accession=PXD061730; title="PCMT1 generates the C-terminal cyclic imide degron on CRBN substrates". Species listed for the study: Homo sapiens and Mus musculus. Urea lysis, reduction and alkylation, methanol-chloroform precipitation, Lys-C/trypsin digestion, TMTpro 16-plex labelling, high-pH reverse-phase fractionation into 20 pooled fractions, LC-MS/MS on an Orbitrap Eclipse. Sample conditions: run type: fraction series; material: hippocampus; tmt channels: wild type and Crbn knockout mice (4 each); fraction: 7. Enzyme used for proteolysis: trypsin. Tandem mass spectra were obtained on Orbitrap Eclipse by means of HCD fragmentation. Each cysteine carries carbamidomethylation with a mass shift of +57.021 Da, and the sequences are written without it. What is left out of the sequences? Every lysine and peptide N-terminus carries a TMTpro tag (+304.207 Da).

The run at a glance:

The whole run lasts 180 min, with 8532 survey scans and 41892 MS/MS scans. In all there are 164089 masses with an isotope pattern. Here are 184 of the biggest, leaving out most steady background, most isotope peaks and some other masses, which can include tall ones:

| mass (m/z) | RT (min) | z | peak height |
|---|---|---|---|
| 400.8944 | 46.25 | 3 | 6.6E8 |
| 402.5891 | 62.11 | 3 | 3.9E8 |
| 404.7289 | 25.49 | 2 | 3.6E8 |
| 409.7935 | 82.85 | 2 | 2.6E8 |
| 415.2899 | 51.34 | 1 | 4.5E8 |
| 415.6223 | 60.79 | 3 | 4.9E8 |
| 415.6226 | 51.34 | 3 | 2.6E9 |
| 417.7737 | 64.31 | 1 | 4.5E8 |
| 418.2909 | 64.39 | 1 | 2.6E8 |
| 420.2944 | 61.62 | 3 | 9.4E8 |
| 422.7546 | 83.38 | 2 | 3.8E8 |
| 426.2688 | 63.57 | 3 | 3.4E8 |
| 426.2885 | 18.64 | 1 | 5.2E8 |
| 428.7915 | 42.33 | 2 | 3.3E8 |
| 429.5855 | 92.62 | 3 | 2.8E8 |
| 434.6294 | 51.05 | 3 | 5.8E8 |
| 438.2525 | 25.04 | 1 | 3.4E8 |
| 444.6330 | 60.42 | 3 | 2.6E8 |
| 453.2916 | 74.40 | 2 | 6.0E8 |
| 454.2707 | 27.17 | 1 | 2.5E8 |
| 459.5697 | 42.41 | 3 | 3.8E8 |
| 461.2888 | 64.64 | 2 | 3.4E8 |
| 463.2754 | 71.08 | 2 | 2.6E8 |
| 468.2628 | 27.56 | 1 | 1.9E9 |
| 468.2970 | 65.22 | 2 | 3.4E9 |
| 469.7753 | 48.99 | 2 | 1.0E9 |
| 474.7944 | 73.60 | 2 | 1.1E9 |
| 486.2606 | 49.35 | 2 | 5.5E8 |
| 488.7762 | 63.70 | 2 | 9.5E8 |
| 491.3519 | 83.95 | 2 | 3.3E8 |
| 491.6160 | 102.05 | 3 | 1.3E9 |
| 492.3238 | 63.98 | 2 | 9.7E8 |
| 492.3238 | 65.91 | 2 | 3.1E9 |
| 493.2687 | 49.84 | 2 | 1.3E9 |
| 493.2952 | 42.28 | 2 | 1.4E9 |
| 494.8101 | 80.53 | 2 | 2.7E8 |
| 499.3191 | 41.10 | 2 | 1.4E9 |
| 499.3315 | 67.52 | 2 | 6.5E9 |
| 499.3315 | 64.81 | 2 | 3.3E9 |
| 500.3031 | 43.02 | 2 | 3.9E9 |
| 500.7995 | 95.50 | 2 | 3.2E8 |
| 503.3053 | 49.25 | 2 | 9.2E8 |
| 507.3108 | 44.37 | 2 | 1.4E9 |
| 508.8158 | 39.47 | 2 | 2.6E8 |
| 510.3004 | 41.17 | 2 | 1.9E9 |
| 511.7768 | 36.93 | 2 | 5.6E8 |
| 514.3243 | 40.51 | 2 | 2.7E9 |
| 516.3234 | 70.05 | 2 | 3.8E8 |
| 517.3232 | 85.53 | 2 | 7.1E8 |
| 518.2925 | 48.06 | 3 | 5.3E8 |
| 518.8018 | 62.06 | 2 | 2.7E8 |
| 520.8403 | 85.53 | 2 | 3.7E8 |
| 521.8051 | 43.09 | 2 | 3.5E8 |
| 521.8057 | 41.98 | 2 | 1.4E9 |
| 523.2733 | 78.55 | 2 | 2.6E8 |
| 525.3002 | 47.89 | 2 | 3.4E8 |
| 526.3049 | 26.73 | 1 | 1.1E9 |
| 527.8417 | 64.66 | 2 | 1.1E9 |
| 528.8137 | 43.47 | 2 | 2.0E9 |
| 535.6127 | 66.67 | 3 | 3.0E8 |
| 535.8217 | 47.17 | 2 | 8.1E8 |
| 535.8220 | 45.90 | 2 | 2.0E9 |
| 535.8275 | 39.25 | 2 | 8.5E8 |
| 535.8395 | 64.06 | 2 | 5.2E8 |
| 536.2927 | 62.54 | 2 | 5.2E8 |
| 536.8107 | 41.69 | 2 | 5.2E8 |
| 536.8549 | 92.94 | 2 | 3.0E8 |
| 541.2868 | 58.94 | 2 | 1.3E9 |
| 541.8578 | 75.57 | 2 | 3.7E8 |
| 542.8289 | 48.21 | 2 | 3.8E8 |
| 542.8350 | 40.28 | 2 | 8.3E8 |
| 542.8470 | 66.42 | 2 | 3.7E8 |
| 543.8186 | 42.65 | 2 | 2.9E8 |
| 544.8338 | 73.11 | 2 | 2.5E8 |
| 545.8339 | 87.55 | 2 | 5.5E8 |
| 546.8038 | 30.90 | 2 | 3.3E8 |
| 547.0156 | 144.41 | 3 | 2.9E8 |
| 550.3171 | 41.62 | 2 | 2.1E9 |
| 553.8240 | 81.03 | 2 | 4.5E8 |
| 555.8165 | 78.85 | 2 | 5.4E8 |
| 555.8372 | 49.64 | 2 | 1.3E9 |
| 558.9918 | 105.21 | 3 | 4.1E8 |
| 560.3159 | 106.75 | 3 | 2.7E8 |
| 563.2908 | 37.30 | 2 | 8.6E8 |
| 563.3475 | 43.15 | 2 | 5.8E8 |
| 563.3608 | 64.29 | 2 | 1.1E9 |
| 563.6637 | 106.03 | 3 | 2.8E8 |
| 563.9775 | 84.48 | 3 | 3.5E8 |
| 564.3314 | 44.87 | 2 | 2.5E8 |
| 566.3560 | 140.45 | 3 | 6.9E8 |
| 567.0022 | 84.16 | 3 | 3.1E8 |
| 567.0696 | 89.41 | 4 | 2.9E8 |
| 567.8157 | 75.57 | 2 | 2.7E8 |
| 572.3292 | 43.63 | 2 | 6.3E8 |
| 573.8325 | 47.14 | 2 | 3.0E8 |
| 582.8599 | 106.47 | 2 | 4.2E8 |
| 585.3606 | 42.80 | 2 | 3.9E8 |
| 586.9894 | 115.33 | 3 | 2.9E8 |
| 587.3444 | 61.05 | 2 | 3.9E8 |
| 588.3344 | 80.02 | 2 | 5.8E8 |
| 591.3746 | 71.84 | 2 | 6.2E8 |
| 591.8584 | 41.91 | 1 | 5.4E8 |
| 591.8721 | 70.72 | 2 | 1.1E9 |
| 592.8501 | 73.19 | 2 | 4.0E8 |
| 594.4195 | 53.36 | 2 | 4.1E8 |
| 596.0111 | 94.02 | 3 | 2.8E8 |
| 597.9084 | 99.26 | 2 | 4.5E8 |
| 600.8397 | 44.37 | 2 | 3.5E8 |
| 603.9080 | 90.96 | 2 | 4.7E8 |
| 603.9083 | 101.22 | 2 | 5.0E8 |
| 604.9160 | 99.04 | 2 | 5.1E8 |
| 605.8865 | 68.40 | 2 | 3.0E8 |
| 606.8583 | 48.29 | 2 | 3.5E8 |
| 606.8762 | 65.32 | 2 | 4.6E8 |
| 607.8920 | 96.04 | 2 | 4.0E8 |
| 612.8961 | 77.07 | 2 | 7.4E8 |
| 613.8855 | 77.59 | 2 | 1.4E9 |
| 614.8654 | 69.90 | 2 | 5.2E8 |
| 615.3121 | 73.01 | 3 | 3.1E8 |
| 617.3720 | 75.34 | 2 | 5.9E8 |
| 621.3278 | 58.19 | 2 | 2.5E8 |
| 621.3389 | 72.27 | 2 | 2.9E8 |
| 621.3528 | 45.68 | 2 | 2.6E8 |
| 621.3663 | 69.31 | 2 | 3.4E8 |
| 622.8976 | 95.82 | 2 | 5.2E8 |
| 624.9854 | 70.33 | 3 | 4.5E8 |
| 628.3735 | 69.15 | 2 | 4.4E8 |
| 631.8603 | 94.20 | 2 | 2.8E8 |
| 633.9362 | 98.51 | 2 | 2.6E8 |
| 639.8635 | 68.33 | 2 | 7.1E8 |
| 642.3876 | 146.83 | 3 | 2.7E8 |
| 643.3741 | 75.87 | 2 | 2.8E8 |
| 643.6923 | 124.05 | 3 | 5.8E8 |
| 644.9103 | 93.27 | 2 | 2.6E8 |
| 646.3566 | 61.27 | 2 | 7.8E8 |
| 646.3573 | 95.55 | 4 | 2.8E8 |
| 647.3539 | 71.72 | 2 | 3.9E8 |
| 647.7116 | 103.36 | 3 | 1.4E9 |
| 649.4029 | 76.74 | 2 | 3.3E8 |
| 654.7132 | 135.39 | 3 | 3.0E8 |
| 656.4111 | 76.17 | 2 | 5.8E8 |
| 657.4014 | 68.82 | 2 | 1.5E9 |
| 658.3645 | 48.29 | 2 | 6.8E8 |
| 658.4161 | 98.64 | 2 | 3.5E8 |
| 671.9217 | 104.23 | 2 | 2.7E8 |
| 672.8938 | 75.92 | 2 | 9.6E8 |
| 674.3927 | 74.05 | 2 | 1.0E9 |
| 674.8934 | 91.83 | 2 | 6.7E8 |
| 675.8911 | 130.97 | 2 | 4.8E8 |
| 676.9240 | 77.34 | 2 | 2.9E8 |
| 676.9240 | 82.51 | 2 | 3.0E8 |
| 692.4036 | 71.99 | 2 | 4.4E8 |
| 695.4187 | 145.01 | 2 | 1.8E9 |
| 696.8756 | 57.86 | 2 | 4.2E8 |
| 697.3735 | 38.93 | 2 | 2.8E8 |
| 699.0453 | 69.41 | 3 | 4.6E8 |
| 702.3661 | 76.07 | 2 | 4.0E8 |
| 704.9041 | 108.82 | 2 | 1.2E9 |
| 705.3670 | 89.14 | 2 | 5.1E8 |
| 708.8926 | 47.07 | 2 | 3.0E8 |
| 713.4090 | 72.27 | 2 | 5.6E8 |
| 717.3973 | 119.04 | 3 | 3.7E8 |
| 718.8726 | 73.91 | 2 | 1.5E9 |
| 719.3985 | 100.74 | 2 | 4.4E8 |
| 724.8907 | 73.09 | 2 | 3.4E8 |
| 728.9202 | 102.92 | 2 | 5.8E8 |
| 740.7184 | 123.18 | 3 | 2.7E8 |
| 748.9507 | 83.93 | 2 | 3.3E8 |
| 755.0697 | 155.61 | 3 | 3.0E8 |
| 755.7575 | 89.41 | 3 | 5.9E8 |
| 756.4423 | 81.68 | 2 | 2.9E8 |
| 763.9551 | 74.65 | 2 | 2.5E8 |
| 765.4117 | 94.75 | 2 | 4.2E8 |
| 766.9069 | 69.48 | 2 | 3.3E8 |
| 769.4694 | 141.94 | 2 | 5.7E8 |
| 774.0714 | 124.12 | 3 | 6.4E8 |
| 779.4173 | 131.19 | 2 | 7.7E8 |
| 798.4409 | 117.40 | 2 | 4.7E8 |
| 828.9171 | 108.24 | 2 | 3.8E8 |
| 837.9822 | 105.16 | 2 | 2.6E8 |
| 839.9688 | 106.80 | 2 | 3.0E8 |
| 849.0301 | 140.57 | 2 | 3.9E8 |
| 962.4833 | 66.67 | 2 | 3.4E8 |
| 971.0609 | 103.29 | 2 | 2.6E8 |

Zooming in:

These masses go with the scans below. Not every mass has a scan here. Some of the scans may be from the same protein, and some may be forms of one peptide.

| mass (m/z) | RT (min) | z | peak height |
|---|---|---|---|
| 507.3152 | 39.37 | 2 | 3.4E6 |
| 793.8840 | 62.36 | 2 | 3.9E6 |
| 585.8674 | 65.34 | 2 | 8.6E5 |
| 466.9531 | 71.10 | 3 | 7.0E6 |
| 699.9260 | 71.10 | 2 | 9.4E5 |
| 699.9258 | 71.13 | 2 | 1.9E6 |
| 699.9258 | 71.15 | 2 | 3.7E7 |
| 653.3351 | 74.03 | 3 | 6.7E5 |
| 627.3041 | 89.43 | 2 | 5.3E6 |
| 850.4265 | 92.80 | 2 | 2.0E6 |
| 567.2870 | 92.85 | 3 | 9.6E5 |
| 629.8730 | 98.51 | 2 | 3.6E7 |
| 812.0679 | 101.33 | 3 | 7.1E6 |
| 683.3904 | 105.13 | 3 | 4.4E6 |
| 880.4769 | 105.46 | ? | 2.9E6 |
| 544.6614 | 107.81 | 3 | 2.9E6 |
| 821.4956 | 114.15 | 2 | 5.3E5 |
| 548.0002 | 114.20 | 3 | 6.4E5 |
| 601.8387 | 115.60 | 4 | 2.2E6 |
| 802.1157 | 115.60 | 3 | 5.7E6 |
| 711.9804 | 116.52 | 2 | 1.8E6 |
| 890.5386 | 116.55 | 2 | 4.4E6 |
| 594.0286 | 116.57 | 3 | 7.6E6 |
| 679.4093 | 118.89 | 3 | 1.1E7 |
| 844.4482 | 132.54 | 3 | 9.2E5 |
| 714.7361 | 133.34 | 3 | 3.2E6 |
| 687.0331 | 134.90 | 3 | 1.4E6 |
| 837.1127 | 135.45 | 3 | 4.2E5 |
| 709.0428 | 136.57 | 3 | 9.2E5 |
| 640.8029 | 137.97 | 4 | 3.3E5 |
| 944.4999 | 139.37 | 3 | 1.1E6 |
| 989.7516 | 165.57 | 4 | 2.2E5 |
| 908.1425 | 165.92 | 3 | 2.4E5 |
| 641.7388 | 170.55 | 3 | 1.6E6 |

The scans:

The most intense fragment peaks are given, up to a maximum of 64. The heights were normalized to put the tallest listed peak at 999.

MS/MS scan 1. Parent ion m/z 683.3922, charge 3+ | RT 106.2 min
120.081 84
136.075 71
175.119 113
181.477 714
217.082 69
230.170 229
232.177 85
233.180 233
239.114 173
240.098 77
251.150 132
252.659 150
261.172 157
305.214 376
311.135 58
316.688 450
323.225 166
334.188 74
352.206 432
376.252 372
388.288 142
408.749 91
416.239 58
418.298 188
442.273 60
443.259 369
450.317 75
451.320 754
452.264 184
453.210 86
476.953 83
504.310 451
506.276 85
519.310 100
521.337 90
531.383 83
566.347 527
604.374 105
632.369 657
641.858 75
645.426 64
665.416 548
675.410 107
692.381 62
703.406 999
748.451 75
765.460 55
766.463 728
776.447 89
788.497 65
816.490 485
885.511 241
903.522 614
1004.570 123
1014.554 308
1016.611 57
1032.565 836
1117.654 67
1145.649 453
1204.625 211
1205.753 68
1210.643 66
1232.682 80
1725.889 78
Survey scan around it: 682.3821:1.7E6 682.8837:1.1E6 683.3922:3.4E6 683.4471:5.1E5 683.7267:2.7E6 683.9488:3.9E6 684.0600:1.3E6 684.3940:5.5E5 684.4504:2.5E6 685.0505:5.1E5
Ion assignments:
  217.082 internal SE
  239.114 internal HT
  251.150 internal LH
  305.214 tag ion
  376.252 b1
  443.259 y5-H2O++
  451.320 y1
  452.264 y5++
  453.210 internal HTVD
  504.310 b2
  566.347 y2
  604.374 a3
  632.369 b3
  641.858 b9++
  665.416 y3
  675.410 a4
  692.381 b10++
  703.406 b4
  748.451 y4-H2O
  766.463 y4
  788.497 a5
  816.490 b5
  885.511 b6-H2O
  903.522 b6
  1004.570 a7
  1014.554 b7-H2O
  1016.611 y6
  1032.565 b7
  1117.654 a8
  1145.649 b8
  1232.682 y8
Candidate sequences:
1. AQQALSELHTVDK 99%
From: E3 ubiquitin-protein ligase UBR4 (Ubr4, A2AN08)

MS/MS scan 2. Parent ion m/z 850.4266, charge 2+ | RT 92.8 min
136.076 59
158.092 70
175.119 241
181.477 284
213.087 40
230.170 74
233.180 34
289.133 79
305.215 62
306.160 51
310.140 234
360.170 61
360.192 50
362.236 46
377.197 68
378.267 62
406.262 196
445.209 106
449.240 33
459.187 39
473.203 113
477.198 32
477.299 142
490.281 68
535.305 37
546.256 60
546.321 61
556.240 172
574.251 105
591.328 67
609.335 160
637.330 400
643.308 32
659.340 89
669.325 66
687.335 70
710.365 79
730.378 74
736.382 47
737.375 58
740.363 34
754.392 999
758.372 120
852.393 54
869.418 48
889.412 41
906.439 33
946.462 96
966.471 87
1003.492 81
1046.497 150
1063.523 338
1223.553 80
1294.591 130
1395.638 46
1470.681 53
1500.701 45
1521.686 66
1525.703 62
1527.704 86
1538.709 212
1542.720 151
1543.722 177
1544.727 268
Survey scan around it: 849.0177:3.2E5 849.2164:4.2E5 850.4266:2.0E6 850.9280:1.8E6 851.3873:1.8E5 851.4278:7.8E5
Ion assignments:
  136.076 Imm-Y
  158.092 y1-NH3
  175.119 y1
  213.087 internal PD
  289.133 y2-NH3
  305.215 tag ion
  306.160 y2
  310.140 internal PPD
  360.170 y3-NH3
  377.197 y3
  378.267 a1
  406.262 b1
  449.240 internal YTLA
  473.203 internal PPDY
  477.198 internal PDYT
  477.299 b2
  490.281 y4
  574.251 internal PPDYT
  591.328 y5
  609.335 a3
  637.330 b3
  687.335 internal PPDYTL
  736.382 y6-H2O
  754.392 y6
  852.393 y7-NH3
  869.418 y7
  946.462 b6
  966.471 y8
  1046.497 y9-NH3
  1063.523 y9
  1223.553 y10
  1294.591 y11
Candidate sequences:
1. TACPPDYTLAMR 99%
From: Neuroligin-1 (Nlgn1, Q99K10)

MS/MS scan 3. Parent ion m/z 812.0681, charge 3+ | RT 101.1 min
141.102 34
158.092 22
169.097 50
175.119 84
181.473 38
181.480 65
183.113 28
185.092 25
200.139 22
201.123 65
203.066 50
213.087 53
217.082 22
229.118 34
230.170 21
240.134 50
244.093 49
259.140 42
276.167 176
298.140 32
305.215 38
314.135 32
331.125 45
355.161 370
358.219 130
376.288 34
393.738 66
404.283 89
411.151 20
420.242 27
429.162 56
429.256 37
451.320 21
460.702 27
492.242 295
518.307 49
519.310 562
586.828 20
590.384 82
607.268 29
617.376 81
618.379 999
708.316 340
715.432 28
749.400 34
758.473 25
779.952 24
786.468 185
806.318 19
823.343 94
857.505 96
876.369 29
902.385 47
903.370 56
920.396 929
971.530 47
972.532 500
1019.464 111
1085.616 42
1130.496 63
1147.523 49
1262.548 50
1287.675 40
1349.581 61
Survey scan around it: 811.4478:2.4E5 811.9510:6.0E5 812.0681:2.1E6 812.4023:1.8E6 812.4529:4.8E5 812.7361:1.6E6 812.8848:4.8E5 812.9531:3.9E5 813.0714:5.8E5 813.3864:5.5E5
Ion assignments:
  141.102 internal PA-CO
  158.092 y1-NH3
  169.097 internal PA
  175.119 y1
  183.113 internal LS-H2O
  185.092 internal PD-CO
  201.123 internal LS
  203.066 internal SD
  213.087 internal PD
  217.082 internal DT
  229.118 internal DL
  240.134 internal PAA
  244.093 internal DQ
  259.140 y2-NH3
  276.167 y2
  305.215 tag ion
  314.135 internal PDT
  331.125 internal SDQ
  355.161 internal PAAD
  376.288 a1
  404.283 b1
  429.162 internal PDTD
  460.702 y8++
  492.242 y4
  519.310 b2
  590.384 a3
  607.268 y5
  618.379 b3
  708.316 y6
  715.432 b4
  758.473 a5
  786.468 b5
  806.318 y7-NH3
  823.343 y7
  857.505 b6
  902.385 y8-H2O
  903.370 y8-NH3
  920.396 y8
  972.532 b7
  1019.464 y9
  1085.616 b8
  1130.496 y10-NH3
  1147.523 y10
  1262.548 y11
  1287.675 b10
  1349.581 y12
Candidate sequences:
1. VDVPAADLSDQVPDTDSETR 99%
From: Complement C3 (C3, P01027)

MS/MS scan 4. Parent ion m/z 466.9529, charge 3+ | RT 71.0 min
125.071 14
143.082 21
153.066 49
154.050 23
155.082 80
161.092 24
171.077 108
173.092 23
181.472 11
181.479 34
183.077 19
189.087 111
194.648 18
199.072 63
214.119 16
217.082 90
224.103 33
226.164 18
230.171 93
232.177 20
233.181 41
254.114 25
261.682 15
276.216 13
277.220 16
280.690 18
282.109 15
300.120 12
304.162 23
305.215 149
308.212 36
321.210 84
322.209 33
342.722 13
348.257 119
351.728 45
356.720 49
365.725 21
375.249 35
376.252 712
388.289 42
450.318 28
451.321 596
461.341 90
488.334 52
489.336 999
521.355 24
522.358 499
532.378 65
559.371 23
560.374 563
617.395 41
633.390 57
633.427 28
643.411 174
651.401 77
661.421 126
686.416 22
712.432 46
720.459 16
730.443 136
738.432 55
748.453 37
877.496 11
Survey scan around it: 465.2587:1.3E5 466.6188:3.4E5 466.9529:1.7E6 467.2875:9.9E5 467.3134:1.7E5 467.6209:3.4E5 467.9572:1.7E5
Ion assignments:
  155.082 internal AT-H2O
  161.092 internal TS-CO
  171.077 internal TS-H2O
  173.092 internal AT
  189.087 internal TS
  199.072 internal SE-H2O
  217.082 internal SE
  226.164 y1++
  261.682 y2++
  305.215 tag ion
  348.257 a1
  376.252 b1
  451.321 y1
  461.341 a2
  489.336 b2
  522.358 y2
  532.378 a3
  560.374 b3
  633.390 y3-H2O
  633.427 a4
  643.411 b4-H2O
  651.401 y3
  661.421 b4
  720.459 a5
  730.443 b5-H2O
  738.432 y4
  748.453 b5
  877.496 b6
Candidate sequences:
1. ALATSEAK 99%
From: ARF GTPase-activating protein GIT1 (Git1, Q68FF6)

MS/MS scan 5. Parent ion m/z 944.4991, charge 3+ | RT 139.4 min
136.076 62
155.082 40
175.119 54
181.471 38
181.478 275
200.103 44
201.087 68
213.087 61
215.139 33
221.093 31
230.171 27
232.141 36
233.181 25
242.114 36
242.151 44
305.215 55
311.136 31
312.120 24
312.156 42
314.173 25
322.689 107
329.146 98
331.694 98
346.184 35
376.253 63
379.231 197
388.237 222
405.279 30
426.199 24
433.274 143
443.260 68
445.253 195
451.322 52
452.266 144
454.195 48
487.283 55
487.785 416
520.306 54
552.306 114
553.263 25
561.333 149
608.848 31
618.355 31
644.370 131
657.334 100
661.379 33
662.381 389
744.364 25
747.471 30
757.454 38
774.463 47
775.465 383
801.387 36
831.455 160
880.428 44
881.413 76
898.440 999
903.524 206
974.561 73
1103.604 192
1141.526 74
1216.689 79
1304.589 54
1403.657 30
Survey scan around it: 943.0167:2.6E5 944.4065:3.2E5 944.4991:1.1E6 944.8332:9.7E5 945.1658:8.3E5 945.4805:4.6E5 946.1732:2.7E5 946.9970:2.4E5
Ion assignments:
  136.076 Imm-Y
  155.082 internal PG
  175.119 y1
  200.103 internal QA
  201.087 internal AE
  213.087 internal DP
  215.139 internal TL
  221.093 internal YG
  232.141 y2
  242.114 internal PGS
  242.151 internal LQ
  305.215 tag ion
  311.136 internal QAE-H2O
  312.156 internal PDV
  314.173 internal AEL
  329.146 internal QAE
  346.184 y3
  376.253 b1
  405.279 a2
  426.199 internal PDVN
  433.274 b2
  445.253 y4
  454.195 internal PGSPD
  553.263 internal PGSPDV
  561.333 b3
  644.370 b4-H2O
  657.334 y6
  662.381 b4
  744.364 y7
  747.471 a5
  757.454 b5-H2O
  775.465 b5
  801.387 y8
  880.428 y9-H2O
  881.413 y9-NH3
  898.440 y9
  903.524 b6
  974.561 b7
  1103.604 b8
  1141.526 y12
  1216.689 b9
  1304.589 y13
  1403.657 y14
Candidate sequences:
1. AGQTLQAELLVVYGADPGSPDVNGR 99%
From: ARF GTPase-activating protein GIT1 (Git1, Q68FF6)

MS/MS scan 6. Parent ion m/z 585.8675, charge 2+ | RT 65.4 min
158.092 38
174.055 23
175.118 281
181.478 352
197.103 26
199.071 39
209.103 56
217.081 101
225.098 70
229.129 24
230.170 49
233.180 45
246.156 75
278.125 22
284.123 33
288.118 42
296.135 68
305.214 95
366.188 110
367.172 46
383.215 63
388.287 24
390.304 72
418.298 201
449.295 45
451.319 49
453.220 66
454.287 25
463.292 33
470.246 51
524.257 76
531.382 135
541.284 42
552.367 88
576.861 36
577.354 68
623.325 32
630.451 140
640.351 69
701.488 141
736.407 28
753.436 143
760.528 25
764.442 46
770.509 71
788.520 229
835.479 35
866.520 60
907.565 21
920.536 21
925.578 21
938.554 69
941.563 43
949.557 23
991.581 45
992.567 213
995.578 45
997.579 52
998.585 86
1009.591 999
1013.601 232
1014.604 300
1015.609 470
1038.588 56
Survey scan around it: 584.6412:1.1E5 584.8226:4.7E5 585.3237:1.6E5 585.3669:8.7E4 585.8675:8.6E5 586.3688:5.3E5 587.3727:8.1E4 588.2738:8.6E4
Ion assignments:
  158.092 y1-NH3
  175.118 y1
  229.129 y2-NH3
  246.156 y2
  278.125 internal ASH-H2O
  296.135 internal ASH
  305.214 tag ion
  366.188 y3-NH3
  367.172 internal ASHA
  383.215 y3
  390.304 a1
  418.298 b1
  453.220 y4-NH3
  454.287 b6-H2O++
  463.292 b6++
  470.246 y4
  524.257 y5-NH3
  531.382 b2
  541.284 y5
  576.861 precursor-H2O++
  577.354 precursor-NH3++
  623.325 y6-NH3
  630.451 b3
  640.351 y6
  701.488 b4
  736.407 y7-NH3
  753.436 y7
  760.528 a5
  770.509 b5-H2O
  788.520 b5
  907.565 b6-H2O
  925.578 b6
Candidate sequences:
1. LLVASHAR 99%
From: E3 ubiquitin-protein ligase UBR4 (Ubr4, A2AN08)

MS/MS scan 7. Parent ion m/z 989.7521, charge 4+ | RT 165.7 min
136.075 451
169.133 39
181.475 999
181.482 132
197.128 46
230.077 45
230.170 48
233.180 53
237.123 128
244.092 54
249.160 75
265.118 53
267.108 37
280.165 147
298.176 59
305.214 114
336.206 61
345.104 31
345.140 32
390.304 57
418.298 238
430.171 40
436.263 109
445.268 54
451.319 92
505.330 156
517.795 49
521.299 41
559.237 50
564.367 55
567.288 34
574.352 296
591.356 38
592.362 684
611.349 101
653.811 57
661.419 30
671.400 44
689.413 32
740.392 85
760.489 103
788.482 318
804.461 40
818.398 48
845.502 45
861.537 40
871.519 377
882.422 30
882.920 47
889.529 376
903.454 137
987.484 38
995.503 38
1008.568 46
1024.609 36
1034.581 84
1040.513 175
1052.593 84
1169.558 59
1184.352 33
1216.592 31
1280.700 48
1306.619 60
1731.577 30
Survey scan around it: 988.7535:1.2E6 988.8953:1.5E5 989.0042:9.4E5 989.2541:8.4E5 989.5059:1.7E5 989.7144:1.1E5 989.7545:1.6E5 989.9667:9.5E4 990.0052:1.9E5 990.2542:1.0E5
Ion assignments:
  136.075 Imm-Y
  169.133 internal PV-CO
  197.128 internal PV
  230.077 internal DN
  237.123 internal TY-CO
  244.092 internal DQ
  265.118 internal TY
  267.108 internal HE
  280.165 internal PVT-H2O
  298.176 internal PVT
  305.214 tag ion
  345.104 internal DDN
  345.140 internal DQT
  390.304 a1
  418.298 b1
  430.171 internal EHY
  451.319 y1
  505.330 b2
  564.367 a3
  574.352 b3-H2O
  592.362 b3
  611.349 y2
  653.811 y7++
  661.419 a4
  671.400 b4-H2O
  689.413 b4
  740.392 y3
  760.489 a5
  788.482 b5
  861.537 a6
  871.519 b6-H2O
  882.422 y11++
  882.920 y11++ M+1
  889.529 b6
  903.454 y4
  995.503 y13++
  1034.581 b7-H2O
  1040.513 y5
  1052.593 b7
  1169.558 y6
  1280.700 b9
  1306.619 y7
Candidate sequences:
1. LSSPVTYIDQTDDNIIIETLNHEHYECK 99%
From: Amine oxidase [flavin-containing] A (Maoa, Q64133)

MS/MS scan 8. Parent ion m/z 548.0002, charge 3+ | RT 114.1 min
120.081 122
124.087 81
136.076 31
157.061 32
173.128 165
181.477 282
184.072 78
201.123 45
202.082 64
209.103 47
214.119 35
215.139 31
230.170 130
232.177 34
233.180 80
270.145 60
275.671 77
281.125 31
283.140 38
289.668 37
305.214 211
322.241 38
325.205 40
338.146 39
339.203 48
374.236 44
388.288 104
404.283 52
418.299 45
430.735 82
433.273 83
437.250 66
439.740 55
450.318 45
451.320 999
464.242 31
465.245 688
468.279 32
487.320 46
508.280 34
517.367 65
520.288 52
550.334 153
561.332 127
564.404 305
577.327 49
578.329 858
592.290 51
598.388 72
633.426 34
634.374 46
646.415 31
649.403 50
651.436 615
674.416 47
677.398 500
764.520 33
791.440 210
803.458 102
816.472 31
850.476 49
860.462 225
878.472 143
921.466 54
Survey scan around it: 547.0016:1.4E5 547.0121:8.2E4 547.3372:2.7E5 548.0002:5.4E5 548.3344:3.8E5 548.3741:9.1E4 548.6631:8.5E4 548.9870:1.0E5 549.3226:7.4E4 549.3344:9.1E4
Ion assignments:
  173.128 internal SI-CO
  184.072 internal NS-H2O
  201.123 internal SI
  202.082 internal NS
  214.119 internal VN
  305.214 tag ion
  437.250 a1
  451.320 y1
  465.245 b1
  550.334 a2
  564.404 y2
  578.329 b2
  633.426 y3-H2O
  649.403 a3
  651.436 y3
  677.398 b3
  764.520 y4
  791.440 b4
  850.476 a5
  860.462 b5-H2O
  878.472 b5
Candidate sequences:
1. CIVNSISLK 99%
From: Methionine synthase (Mtr, A6H5Y3)

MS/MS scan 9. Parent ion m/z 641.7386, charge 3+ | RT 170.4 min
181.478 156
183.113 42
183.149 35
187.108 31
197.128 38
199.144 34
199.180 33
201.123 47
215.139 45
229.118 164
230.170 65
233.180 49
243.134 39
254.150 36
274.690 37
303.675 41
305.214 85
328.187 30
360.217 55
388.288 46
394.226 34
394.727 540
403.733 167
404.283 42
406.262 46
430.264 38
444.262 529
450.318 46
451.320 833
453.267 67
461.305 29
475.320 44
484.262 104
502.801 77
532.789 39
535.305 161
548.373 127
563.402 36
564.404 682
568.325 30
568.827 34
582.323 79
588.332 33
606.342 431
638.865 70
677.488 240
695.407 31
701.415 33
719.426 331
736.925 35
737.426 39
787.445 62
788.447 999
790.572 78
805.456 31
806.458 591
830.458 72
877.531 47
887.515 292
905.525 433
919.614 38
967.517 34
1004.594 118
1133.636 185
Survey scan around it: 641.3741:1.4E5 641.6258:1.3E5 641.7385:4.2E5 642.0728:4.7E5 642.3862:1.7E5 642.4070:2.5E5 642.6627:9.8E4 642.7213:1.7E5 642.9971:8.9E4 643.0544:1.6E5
Ion assignments:
  183.113 internal LS-H2O
  187.108 internal SV
  199.144 internal VV
  201.123 internal LS
  215.139 internal EL-CO
  229.118 internal VE
  243.134 internal EL
  305.214 tag ion
  328.187 internal VVE
  406.262 b1
  451.320 y1
  535.305 b2
  564.404 y2
  588.332 b3-H2O
  606.342 b3
  677.488 y3
  701.415 b4-H2O
  719.426 b4
  788.447 b5-H2O
  790.572 y4
  806.458 b5
  877.531 a6
  887.515 b6-H2O
  905.525 b6
  919.614 y5
  1004.594 b7
  1133.636 b8
Candidate sequences:
1. TEALSVVELLLK 99%
From: Proteasome adapter and scaffold protein ECM29 (Ecpas, Q6PDI5)

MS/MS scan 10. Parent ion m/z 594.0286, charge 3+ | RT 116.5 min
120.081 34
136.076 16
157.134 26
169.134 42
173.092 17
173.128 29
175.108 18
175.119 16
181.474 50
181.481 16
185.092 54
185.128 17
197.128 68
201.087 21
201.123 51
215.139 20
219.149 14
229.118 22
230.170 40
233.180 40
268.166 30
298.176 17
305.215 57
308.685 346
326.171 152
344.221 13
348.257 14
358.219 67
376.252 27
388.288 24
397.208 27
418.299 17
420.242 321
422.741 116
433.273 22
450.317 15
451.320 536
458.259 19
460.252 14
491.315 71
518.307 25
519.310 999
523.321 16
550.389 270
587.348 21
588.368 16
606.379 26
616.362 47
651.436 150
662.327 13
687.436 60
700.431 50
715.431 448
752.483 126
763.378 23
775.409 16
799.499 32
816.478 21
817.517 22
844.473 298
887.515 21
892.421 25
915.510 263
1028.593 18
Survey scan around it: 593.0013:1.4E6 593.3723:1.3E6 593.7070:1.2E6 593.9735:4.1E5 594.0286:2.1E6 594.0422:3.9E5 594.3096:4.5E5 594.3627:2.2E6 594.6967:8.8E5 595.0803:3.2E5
Ion assignments:
  157.134 internal AL-CO
  169.134 internal VP-CO
  173.092 internal EA-CO
  173.128 internal TV-CO
  185.128 internal AL
  197.128 internal VP
  201.087 internal EA
  201.123 internal TV
  215.139 internal LT
  229.118 internal VE
  305.215 tag ion
  326.171 internal PVE
  397.208 internal PVEA
  420.242 b1
  451.320 y1
  491.315 a2
  519.310 b2
  550.389 y2
  588.368 a3
  616.362 b3
  651.436 y3
  687.436 a4
  715.431 b4
  752.483 y4
  816.478 a5
  844.473 b5
  887.515 a6
  915.510 b6
  1028.593 b7
Candidate sequences:
1. DVPVEALTTVK 99%
From: E3 ubiquitin-protein ligase UBR4 (Ubr4, A2AN08)

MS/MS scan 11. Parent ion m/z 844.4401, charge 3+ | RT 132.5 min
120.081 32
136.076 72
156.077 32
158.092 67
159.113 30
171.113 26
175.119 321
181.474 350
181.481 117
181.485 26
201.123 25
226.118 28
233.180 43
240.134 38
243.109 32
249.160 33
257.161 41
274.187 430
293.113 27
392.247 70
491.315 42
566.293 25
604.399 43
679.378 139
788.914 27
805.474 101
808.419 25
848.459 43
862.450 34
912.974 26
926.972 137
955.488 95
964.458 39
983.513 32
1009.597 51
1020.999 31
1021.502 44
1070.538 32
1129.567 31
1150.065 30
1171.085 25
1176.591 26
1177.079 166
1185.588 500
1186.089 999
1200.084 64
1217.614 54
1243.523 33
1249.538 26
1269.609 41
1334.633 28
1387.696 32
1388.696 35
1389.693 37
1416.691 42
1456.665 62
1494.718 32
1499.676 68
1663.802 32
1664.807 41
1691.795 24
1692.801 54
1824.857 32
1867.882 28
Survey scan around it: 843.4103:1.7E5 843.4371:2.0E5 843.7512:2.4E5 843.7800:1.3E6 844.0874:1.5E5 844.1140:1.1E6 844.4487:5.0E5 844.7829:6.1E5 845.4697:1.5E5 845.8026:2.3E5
Ion assignments: nothing assigned
Candidate sequences: no reliable match

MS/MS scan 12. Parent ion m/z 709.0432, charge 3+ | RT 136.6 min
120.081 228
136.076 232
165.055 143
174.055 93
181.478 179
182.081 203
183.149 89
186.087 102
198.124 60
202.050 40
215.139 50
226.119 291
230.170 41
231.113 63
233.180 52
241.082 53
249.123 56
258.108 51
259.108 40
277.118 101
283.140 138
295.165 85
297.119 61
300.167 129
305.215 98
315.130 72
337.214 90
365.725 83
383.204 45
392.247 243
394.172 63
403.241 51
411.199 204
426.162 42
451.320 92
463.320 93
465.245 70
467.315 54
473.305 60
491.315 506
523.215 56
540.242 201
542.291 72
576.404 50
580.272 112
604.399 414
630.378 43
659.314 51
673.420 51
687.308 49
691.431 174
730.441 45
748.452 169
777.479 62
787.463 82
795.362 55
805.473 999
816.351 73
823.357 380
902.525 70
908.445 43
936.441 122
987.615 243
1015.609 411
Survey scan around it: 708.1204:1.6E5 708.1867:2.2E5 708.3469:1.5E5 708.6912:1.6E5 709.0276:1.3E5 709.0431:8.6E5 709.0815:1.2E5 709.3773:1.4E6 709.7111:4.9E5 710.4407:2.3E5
Ion assignments:
  120.081 Imm-F
  136.076 Imm-Y
  182.081 y1
  186.087 internal QG
  198.124 internal PQ-CO
  226.119 internal PQ
  249.123 internal EF-CO
  258.108 internal QE
  259.108 internal EF-H2O
  277.118 internal EF
  283.140 internal PQG
  295.165 y2
  297.119 internal GQE-H2O
  305.215 tag ion
  315.130 internal GQE
  392.247 b1
  411.199 internal PQGQ
  463.320 a2
  473.305 b2-H2O
  491.315 b2
  540.242 internal PQGQE
  576.404 a3
  604.399 b3
  673.420 b4-H2O
  687.308 internal PQGQEF
  691.431 b4
  730.441 b5-H2O
  748.452 b5
  777.479 a6
  787.463 b6-H2O
  805.473 b6
  902.525 b7
  987.615 a8
  1015.609 b8
Candidate sequences:
1. SVLSGGPLPQGQEFELY 99%
From: Carbonic anhydrase-related protein (Ca8, P28651)

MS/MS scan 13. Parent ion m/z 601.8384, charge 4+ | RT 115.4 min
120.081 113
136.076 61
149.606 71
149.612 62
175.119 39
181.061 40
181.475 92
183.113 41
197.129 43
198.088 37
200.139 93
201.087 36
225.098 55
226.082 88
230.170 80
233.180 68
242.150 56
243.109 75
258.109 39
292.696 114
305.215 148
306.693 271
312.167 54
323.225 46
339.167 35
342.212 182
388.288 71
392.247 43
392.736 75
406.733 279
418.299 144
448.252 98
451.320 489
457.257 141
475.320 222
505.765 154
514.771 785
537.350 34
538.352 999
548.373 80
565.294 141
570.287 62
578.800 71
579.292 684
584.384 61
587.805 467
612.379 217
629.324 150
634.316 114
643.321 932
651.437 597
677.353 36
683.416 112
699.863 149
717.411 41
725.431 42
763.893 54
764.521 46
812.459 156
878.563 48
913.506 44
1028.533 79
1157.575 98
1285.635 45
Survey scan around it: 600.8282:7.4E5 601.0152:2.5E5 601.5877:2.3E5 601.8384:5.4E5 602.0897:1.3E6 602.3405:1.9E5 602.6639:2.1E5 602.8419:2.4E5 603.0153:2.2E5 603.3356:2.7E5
Ion assignments:
  201.087 internal AE
  242.150 internal QL
  243.109 internal QN
  258.109 internal EQ
  305.215 tag ion
  306.693 b3++
  342.212 b4++
  406.733 b5++
  418.299 b1
  448.252 b6-H2O++
  451.320 y1
  457.257 b6++
  475.320 b2
  505.765 b7-H2O++
  514.771 b7++
  538.352 y2
  570.287 b8-H2O++
  579.292 b8++
  584.384 a3
  612.379 b3
  634.316 b9-H2O++
  643.321 b9++
  651.437 y3
  683.416 b4
  699.863 b10++
  763.893 b11++
  764.521 y4
  812.459 b5
  878.563 y5
  913.506 b6
  1028.533 b7
  1157.575 b8
  1285.635 b9
Candidate sequences:
1. LGHAETDEQLQNIISK 99%
From: Proteasome adapter and scaffold protein ECM29 (Ecpas, Q6PDI5)

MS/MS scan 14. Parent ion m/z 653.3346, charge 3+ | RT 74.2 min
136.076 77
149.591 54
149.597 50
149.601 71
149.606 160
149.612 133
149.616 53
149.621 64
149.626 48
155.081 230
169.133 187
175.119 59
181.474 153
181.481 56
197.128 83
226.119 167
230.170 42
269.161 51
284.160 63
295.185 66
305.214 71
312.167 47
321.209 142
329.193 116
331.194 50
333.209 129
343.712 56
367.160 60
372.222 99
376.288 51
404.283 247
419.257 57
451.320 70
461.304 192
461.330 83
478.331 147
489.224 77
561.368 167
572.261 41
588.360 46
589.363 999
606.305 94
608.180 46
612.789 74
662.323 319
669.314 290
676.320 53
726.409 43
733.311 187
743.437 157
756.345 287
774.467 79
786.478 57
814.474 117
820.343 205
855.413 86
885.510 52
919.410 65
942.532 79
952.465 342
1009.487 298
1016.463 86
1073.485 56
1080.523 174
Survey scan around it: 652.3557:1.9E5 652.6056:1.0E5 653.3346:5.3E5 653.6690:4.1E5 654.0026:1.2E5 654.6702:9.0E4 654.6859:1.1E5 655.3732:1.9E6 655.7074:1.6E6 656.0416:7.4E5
Ion assignments:
  175.119 y1
  226.119 internal PGA
  284.160 internal PVS
  305.214 tag ion
  312.167 y3-NH3
  329.193 y3
  367.160 y6++
  376.288 a1
  404.283 b1
  461.304 b2
  489.224 y4
  561.368 a3
  572.261 y5-CH4SO
  589.363 b3
  669.314 y6-CH4SO
  676.320 y14-H2O++
  726.409 b5-NH3
  733.311 y6
  743.437 b5
  756.345 y7-CH4SO
  786.478 a6
  814.474 b6
  820.343 y7
  855.413 y8-CH4SO
  885.510 b7
  919.410 y8
  942.532 b8
  952.465 y9-CH4SO
  1009.487 y10-CH4SO
  1016.463 y9
  1073.485 y10
  1080.523 y11-CH4SO
Candidate sequences:
1. VGQPGAAGPVSPM[Oxidation]CPGR 99%
From: Alpha-2-HS-glycoprotein (Ahsg, P29699)

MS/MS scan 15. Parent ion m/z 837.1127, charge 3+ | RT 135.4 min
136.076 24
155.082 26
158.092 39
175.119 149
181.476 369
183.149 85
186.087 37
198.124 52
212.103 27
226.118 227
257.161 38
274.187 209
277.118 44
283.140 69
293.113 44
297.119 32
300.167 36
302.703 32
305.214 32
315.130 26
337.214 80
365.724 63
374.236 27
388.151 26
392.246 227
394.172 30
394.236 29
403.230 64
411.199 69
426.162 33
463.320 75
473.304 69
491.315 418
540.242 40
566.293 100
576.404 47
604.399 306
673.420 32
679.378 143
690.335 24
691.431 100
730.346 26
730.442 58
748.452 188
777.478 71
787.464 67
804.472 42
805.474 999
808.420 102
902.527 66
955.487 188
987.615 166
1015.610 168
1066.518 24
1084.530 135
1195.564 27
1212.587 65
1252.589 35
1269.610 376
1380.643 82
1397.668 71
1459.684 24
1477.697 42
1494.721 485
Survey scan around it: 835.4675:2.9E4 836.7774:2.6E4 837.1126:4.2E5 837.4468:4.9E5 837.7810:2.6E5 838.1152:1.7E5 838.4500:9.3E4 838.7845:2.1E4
Compared with scan 12, this peptide measures about 384.21 Da heavier. Shared peaks include scan 12's b1, b2, b3, b4, b5, b6, b7 and b8. Moved by the same mass: that scan's y1 to 566.293 (y4 here), y2 to 679.378 (y5 here).
Ion assignments:
  136.076 Imm-Y
  155.082 internal GP
  158.092 y1-NH3
  175.119 y1
  186.087 internal QG
  198.124 internal PQ-CO
  212.103 internal GGP
  226.118 internal PQ
  257.161 y2-NH3
  274.187 y2
  277.118 internal EF
  283.140 internal PQG
  293.113 internal YE
  297.119 internal GQE-H2O
  305.214 tag ion
  315.130 internal GQE
  392.246 b1
  403.230 y3
  411.199 internal PQGQ
  463.320 a2
  473.304 b2-H2O
  491.315 b2
  540.242 internal PQGQE
  566.293 y4
  576.404 a3
  604.399 b3
  673.420 b4-H2O
  679.378 y5
  690.335 y11-H2O++
  691.431 b4
  730.442 b5-H2O
  748.452 b5
  777.478 a6
  787.464 b6-H2O
  805.474 b6
  808.420 y6
  902.527 b7
  955.487 y7
  987.615 a8
  1015.610 b8
  1066.518 y8-H2O
  1084.530 y8
  1195.564 y9-NH3
  1212.587 y9
  1252.589 y10-NH3
  1269.610 y10
  1380.643 y11-NH3
  1397.668 y11
  1477.697 y12-NH3
  1494.721 y12
Candidate sequences:
1. SVLSGGPLPQGQEFELYEVR 99%
From: Carbonic anhydrase-related protein (Ca8, P28651)

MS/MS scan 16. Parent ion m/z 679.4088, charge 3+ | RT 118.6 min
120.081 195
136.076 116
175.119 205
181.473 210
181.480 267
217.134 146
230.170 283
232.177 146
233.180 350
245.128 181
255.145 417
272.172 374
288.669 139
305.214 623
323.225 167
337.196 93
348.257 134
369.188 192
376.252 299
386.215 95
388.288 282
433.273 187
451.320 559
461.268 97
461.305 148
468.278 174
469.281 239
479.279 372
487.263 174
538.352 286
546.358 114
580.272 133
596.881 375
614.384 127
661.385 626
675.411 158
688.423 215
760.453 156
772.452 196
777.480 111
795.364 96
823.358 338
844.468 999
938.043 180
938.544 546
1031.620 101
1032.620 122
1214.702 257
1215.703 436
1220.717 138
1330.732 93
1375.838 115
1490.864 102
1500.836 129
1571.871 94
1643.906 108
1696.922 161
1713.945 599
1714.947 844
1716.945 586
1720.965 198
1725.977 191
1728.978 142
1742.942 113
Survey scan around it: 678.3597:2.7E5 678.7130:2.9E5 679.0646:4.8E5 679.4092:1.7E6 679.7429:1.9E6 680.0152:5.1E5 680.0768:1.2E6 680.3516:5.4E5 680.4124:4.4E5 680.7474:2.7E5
Ion assignments:
  120.081 Imm-F
  175.119 y1
  255.145 y2-NH3
  272.172 y2
  305.214 tag ion
  348.257 a1
  369.188 y3-NH3
  376.252 b1
  386.215 y3
  433.273 b2
  487.263 y4
  546.358 b3
  596.881 b6++
  661.385 b4
  688.423 y9++
  760.453 b5
  844.468 y7
  1375.838 y9
  1490.864 y10
Candidate sequences:
1. AGLDVKPFITNPR 99%
From: Aspartoacylase (Aspa, Q8R3P0)

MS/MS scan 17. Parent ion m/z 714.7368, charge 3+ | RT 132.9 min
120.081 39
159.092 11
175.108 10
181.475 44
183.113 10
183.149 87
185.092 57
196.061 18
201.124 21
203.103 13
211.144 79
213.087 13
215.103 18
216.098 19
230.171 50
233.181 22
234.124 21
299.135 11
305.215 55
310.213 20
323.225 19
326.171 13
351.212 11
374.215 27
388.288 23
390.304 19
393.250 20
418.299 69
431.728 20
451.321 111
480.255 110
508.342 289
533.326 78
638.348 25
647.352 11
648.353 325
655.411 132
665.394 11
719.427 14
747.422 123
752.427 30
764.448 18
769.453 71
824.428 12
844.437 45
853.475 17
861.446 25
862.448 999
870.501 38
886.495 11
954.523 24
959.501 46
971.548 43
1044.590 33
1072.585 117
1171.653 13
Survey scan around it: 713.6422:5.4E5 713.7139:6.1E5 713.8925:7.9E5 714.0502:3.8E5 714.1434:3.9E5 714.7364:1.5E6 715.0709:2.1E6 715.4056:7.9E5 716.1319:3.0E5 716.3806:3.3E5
Ion assignments:
  120.081 Imm-F
  175.108 internal TT-CO
  183.113 internal VT-H2O
  183.149 internal PL-CO
  185.092 internal DP-CO
  201.124 internal VT
  203.103 internal TT
  211.144 internal PL
  213.087 internal DP
  215.103 internal DV
  216.098 internal TN
  305.215 tag ion
  310.213 internal PLV
  326.171 internal DPL
  390.304 a1
  418.299 b1
  451.321 y1
  508.342 y2
  533.326 b2
  648.353 b3
  655.411 y3
  719.427 a4
  747.422 b4
  752.427 y4-NH3
  769.453 y4
  844.437 b5-H2O
  853.475 y5-NH3
  862.448 b5
  870.501 y5
  954.523 y6-NH3
  959.501 b6
  971.548 y6
  1044.590 a7
  1072.585 b7
  1171.653 b8
Candidate sequences:
1. LDDVDPLVTTNFGK 99%
From: Neuroligin-1 (Nlgn1, Q99K10)

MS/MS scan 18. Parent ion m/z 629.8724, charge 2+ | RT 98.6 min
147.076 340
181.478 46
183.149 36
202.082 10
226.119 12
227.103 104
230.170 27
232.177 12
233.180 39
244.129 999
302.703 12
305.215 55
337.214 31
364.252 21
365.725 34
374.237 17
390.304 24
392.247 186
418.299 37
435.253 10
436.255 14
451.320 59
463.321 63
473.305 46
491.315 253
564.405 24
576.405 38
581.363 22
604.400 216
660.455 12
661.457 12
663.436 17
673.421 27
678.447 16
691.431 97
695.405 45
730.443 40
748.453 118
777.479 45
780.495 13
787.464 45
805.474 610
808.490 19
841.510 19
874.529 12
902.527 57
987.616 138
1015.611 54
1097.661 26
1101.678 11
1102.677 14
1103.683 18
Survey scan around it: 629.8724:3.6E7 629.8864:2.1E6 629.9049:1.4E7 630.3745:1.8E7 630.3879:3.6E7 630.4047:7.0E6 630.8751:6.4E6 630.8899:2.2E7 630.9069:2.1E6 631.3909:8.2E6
Compared with scan 12, this peptide measures about 866.38 Da lighter. The peaks in common include that scan's b1, b2, b3, b4, b5, b6, b7 and b8.
Ion assignments:
  147.076 y1
  202.082 internal SGG
  226.119 y2-H2O
  227.103 y2-NH3
  244.129 y2
  305.215 tag ion
  364.252 a1
  392.247 b1
  436.255 y4-H2O
  463.321 a2
  473.305 b2-H2O
  491.315 b2
  576.405 a3
  604.400 b3
  663.436 a4
  673.421 b4-H2O
  691.431 b4
  730.443 b5-H2O
  748.453 b5
  777.479 a6
  787.464 b6-H2O
  805.474 b6
  874.529 a7
  902.527 b7
  987.616 a8
  1015.611 b8
Candidate sequences:
1. SVLSGGPLPQ 99%
From: Carbonic anhydrase-related protein (Ca8, P28651)

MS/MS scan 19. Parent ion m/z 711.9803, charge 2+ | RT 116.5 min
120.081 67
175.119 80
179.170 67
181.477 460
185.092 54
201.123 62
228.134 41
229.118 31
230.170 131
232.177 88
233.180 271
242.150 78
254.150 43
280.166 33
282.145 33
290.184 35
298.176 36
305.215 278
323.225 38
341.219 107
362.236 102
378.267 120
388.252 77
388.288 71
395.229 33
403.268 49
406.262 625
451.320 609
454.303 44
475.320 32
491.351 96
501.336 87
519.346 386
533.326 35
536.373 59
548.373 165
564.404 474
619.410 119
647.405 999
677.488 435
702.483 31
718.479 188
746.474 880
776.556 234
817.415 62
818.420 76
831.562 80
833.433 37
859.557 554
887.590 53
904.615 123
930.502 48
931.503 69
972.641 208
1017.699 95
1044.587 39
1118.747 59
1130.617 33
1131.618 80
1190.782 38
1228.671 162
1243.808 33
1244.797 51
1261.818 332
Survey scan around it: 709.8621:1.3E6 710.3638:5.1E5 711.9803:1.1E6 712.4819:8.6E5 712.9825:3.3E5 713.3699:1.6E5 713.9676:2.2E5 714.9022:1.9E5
Ion assignments:
  228.134 internal QV
  242.150 internal IQ
  305.215 tag ion
  341.219 internal IQV
  378.267 a1
  406.262 b1
  451.320 y1
  454.303 internal IQVI
  491.351 a2
  501.336 b2-H2O
  519.346 b2
  564.404 y2
  619.410 a3
  647.405 b3
  677.488 y3
  718.479 a4
  746.474 b4
  776.556 y4
  831.562 a5
  859.557 b5
  887.590 y5-NH3
  904.615 y5
  972.641 b6
  1017.699 y6
Candidate sequences:
1. TIQVILK 75%
2. TLQVLIK 20%
From: Carbonic anhydrase-related protein (Ca8, P28651) (or a close relative)

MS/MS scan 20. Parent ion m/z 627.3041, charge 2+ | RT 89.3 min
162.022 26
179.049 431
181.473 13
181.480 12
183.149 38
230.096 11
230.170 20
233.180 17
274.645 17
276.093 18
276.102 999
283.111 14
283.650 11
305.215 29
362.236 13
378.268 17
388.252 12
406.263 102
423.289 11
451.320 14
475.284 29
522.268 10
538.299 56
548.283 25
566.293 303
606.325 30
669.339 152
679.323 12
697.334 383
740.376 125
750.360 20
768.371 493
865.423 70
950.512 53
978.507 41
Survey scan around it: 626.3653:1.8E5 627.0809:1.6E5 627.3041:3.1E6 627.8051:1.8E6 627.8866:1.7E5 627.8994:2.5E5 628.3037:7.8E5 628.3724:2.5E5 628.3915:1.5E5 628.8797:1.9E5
Ion assignments:
  179.049 y1
  276.102 y2
  305.215 tag ion
  378.268 a1
  406.263 b1
  538.299 a2
  548.283 b2-H2O
  566.293 b2
  669.339 a3
  679.323 b3-H2O
  697.334 b3
  740.376 a4
  750.360 b4-H2O
  768.371 b4
  865.423 b5
  950.512 a6
  978.507 b6
Candidate sequences:
1. TCMAPLPC 99%
From: Aspartoacylase (Aspa, Q8R3P0)

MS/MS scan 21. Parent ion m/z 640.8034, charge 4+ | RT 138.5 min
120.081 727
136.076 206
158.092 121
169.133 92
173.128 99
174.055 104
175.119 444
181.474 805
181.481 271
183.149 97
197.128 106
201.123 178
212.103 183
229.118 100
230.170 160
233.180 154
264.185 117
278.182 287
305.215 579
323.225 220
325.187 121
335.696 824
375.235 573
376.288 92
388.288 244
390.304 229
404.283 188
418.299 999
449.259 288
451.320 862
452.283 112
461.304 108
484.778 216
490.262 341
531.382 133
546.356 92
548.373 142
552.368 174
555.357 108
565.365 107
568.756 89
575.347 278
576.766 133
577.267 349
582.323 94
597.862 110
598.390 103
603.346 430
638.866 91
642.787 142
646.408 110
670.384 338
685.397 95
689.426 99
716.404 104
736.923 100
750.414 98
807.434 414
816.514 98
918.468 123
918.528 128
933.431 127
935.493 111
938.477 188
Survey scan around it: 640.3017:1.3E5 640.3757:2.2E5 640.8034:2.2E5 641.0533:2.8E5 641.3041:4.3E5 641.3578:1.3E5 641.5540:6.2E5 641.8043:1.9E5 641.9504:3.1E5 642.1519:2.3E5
Ion assignments: nothing assigned
Candidate sequences: none found

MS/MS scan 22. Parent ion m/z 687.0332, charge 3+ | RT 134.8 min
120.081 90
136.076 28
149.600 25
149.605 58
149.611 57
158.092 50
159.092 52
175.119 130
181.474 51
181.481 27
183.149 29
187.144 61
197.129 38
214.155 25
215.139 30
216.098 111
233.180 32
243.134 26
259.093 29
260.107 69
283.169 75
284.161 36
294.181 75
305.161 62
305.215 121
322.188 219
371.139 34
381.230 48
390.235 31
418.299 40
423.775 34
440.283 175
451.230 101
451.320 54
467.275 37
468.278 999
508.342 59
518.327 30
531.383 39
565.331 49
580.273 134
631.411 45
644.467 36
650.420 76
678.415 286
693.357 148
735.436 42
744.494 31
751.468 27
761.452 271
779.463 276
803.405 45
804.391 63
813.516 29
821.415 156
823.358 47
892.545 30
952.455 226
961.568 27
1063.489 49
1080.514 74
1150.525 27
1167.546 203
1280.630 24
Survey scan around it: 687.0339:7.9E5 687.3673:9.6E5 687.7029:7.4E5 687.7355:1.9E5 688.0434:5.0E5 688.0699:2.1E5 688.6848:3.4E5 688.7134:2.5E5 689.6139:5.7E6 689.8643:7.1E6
Ion assignments:
  120.081 Imm-F
  136.076 Imm-Y
  158.092 y1-NH3
  175.119 y1
  187.144 internal LT-CO
  197.129 internal LT-H2O
  215.139 internal LT
  216.098 internal SQ
  243.134 internal IE
  259.093 internal EE
  260.107 internal QM
  305.161 y2-NH3
  305.215 tag ion
  322.188 y2
  440.283 a1
  451.230 y3
  468.278 b1
  565.331 b2
  580.273 y4
  650.420 a3
  678.415 b3
  693.357 y5
  751.468 a4
  761.452 b4-H2O
  779.463 b4
  803.405 y6-H2O
  804.391 y6-NH3
  821.415 y6
  892.545 b5
  952.455 y7
  961.568 b6-H2O
  1063.489 y8-NH3
  1080.514 y8
  1150.525 y9-NH3
  1167.546 y9
  1280.630 y10
Candidate sequences:
1. YPLTISQMQIEEFR 99%
From: Carbonic anhydrase-related protein (Ca8, P28651)

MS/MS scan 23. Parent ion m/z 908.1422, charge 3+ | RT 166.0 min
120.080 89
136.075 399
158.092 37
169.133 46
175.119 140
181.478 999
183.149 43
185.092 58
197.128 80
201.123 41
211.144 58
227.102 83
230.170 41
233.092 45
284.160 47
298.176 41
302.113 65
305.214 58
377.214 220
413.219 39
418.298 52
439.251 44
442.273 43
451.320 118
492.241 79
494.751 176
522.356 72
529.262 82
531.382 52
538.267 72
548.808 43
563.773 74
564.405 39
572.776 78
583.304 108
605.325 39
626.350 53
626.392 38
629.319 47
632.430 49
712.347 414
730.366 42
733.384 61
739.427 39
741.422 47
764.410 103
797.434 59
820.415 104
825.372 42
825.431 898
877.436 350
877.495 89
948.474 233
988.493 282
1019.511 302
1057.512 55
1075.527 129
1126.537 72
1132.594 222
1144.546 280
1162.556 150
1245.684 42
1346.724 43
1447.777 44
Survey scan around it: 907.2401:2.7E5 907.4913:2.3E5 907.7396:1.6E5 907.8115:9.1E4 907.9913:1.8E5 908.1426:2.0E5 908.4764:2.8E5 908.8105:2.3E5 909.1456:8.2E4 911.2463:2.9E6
Ion assignments:
  136.075 Imm-Y
  158.092 y1-NH3
  175.119 y1
  201.123 internal SL
  305.214 tag ion
  377.214 y3
  492.241 y4
  583.304 b2
  605.325 y5
  712.347 b3
  733.384 y6
  797.434 a4
  820.415 y7
  825.431 b4
  877.436 y8
  948.474 y9
  988.493 b5
  1019.511 y10
  1057.512 b6-H2O
  1075.527 b6
  1132.594 y11
  1144.546 b7-H2O
  1162.556 b7
  1245.684 y12
  1346.724 y13
  1447.777 y14
Candidate sequences:
1. YDELYSSLTTLLAAGSQLDTTR 99%
From: E3 ubiquitin-protein ligase UBR4 (Ubr4, A2AN08)

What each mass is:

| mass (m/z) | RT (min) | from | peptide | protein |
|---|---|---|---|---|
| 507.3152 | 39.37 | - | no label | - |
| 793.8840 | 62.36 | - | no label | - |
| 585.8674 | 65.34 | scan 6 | LLVASHAR | Ubr4 |
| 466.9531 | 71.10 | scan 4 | ALATSEAK | Git1 |
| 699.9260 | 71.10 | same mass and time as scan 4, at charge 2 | ALATSEAK | Git1 |
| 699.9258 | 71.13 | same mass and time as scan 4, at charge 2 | ALATSEAK | Git1 |
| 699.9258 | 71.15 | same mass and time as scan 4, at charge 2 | ALATSEAK | Git1 |
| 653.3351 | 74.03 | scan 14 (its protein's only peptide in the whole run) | VGQPGAAGPVSPM[Oxidation]CPGR | Ahsg (rests on one peptide) |
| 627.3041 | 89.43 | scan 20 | TCMAPLPC | Aspa |
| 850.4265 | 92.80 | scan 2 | TACPPDYTLAMR | Nlgn1 |
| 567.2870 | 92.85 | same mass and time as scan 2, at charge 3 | TACPPDYTLAMR | Nlgn1 |
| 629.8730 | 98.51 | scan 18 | SVLSGGPLPQ | Ca8 |
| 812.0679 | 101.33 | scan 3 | VDVPAADLSDQVPDTDSETR | C3 |
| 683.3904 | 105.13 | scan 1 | AQQALSELHTVDK | Ubr4 |
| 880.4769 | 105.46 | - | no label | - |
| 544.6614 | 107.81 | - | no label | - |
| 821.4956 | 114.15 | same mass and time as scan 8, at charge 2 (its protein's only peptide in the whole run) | CIVNSISLK | Mtr (rests on one peptide) |
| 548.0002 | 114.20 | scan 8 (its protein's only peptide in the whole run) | CIVNSISLK | Mtr (rests on one peptide) |
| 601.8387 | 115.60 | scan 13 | LGHAETDEQLQNIISK | Ecpas |
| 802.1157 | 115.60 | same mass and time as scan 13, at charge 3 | LGHAETDEQLQNIISK | Ecpas |
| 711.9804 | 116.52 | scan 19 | TIQVILK (I or L uncertain) | Ca8 (or a close relative) |
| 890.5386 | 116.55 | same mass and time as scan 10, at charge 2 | DVPVEALTTVK | Ubr4 |
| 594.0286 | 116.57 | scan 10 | DVPVEALTTVK | Ubr4 |
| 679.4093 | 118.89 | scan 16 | AGLDVKPFITNPR | Aspa |
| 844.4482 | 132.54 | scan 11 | no label | - |
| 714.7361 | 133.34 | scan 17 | LDDVDPLVTTNFGK | Nlgn1 |
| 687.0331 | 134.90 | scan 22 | YPLTISQMQIEEFR | Ca8 |
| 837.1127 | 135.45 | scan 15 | SVLSGGPLPQGQEFELYEVR | Ca8 |
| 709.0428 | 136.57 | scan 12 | SVLSGGPLPQGQEFELY | Ca8 |
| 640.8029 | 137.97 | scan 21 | no label | - |
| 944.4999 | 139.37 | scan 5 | AGQTLQAELLVVYGADPGSPDVNGR | Git1 |
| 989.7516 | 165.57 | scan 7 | LSSPVTYIDQTDDNIIIETLNHEHYECK | Maoa |
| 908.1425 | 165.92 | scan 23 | YDELYSSLTTLLAAGSQLDTTR | Ubr4 |
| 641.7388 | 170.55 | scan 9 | TEALSVVELLLK | Ecpas |

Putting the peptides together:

- Scans 1, 6, 10 and 23: 4 peptides of E3 ubiquitin-protein ligase UBR4 (Ubr4, A2AN08). These scans cover residues 963-984, 1836-1848, 4033-4043 and 5059-5066 of its 5180 residues.
- Scans 2 and 17: 2 peptides of Neuroligin-1 (Nlgn1, Q99K10). These scans cover residues 48-61 and 776-787 of its 843 residues.
- Scans 4 and 5: 2 peptides of ARF GTPase-activating protein GIT1 (Git1, Q68FF6). These scans cover residues 177-201 and 441-448 of its 770 residues.
- Scans 9 and 13: 2 peptides of Proteasome adapter and scaffold protein ECM29 (Ecpas, Q6PDI5). These scans cover residues 17-32 and 1780-1791 of its 1840 residues.
- Scans 12, 15, 18, 19 and 22: 5 peptides of Carbonic anhydrase-related protein (Ca8, P28651). These scans cover residues 89-95, 98-117 and 239-252 of its 291 residues. 1 of the peptides could also come from a close relative.
- Scans 16 and 20: 2 peptides of Aspartoacylase (Aspa, Q8R3P0). These scans cover residues 43-55 and 144-151 of its 312 residues.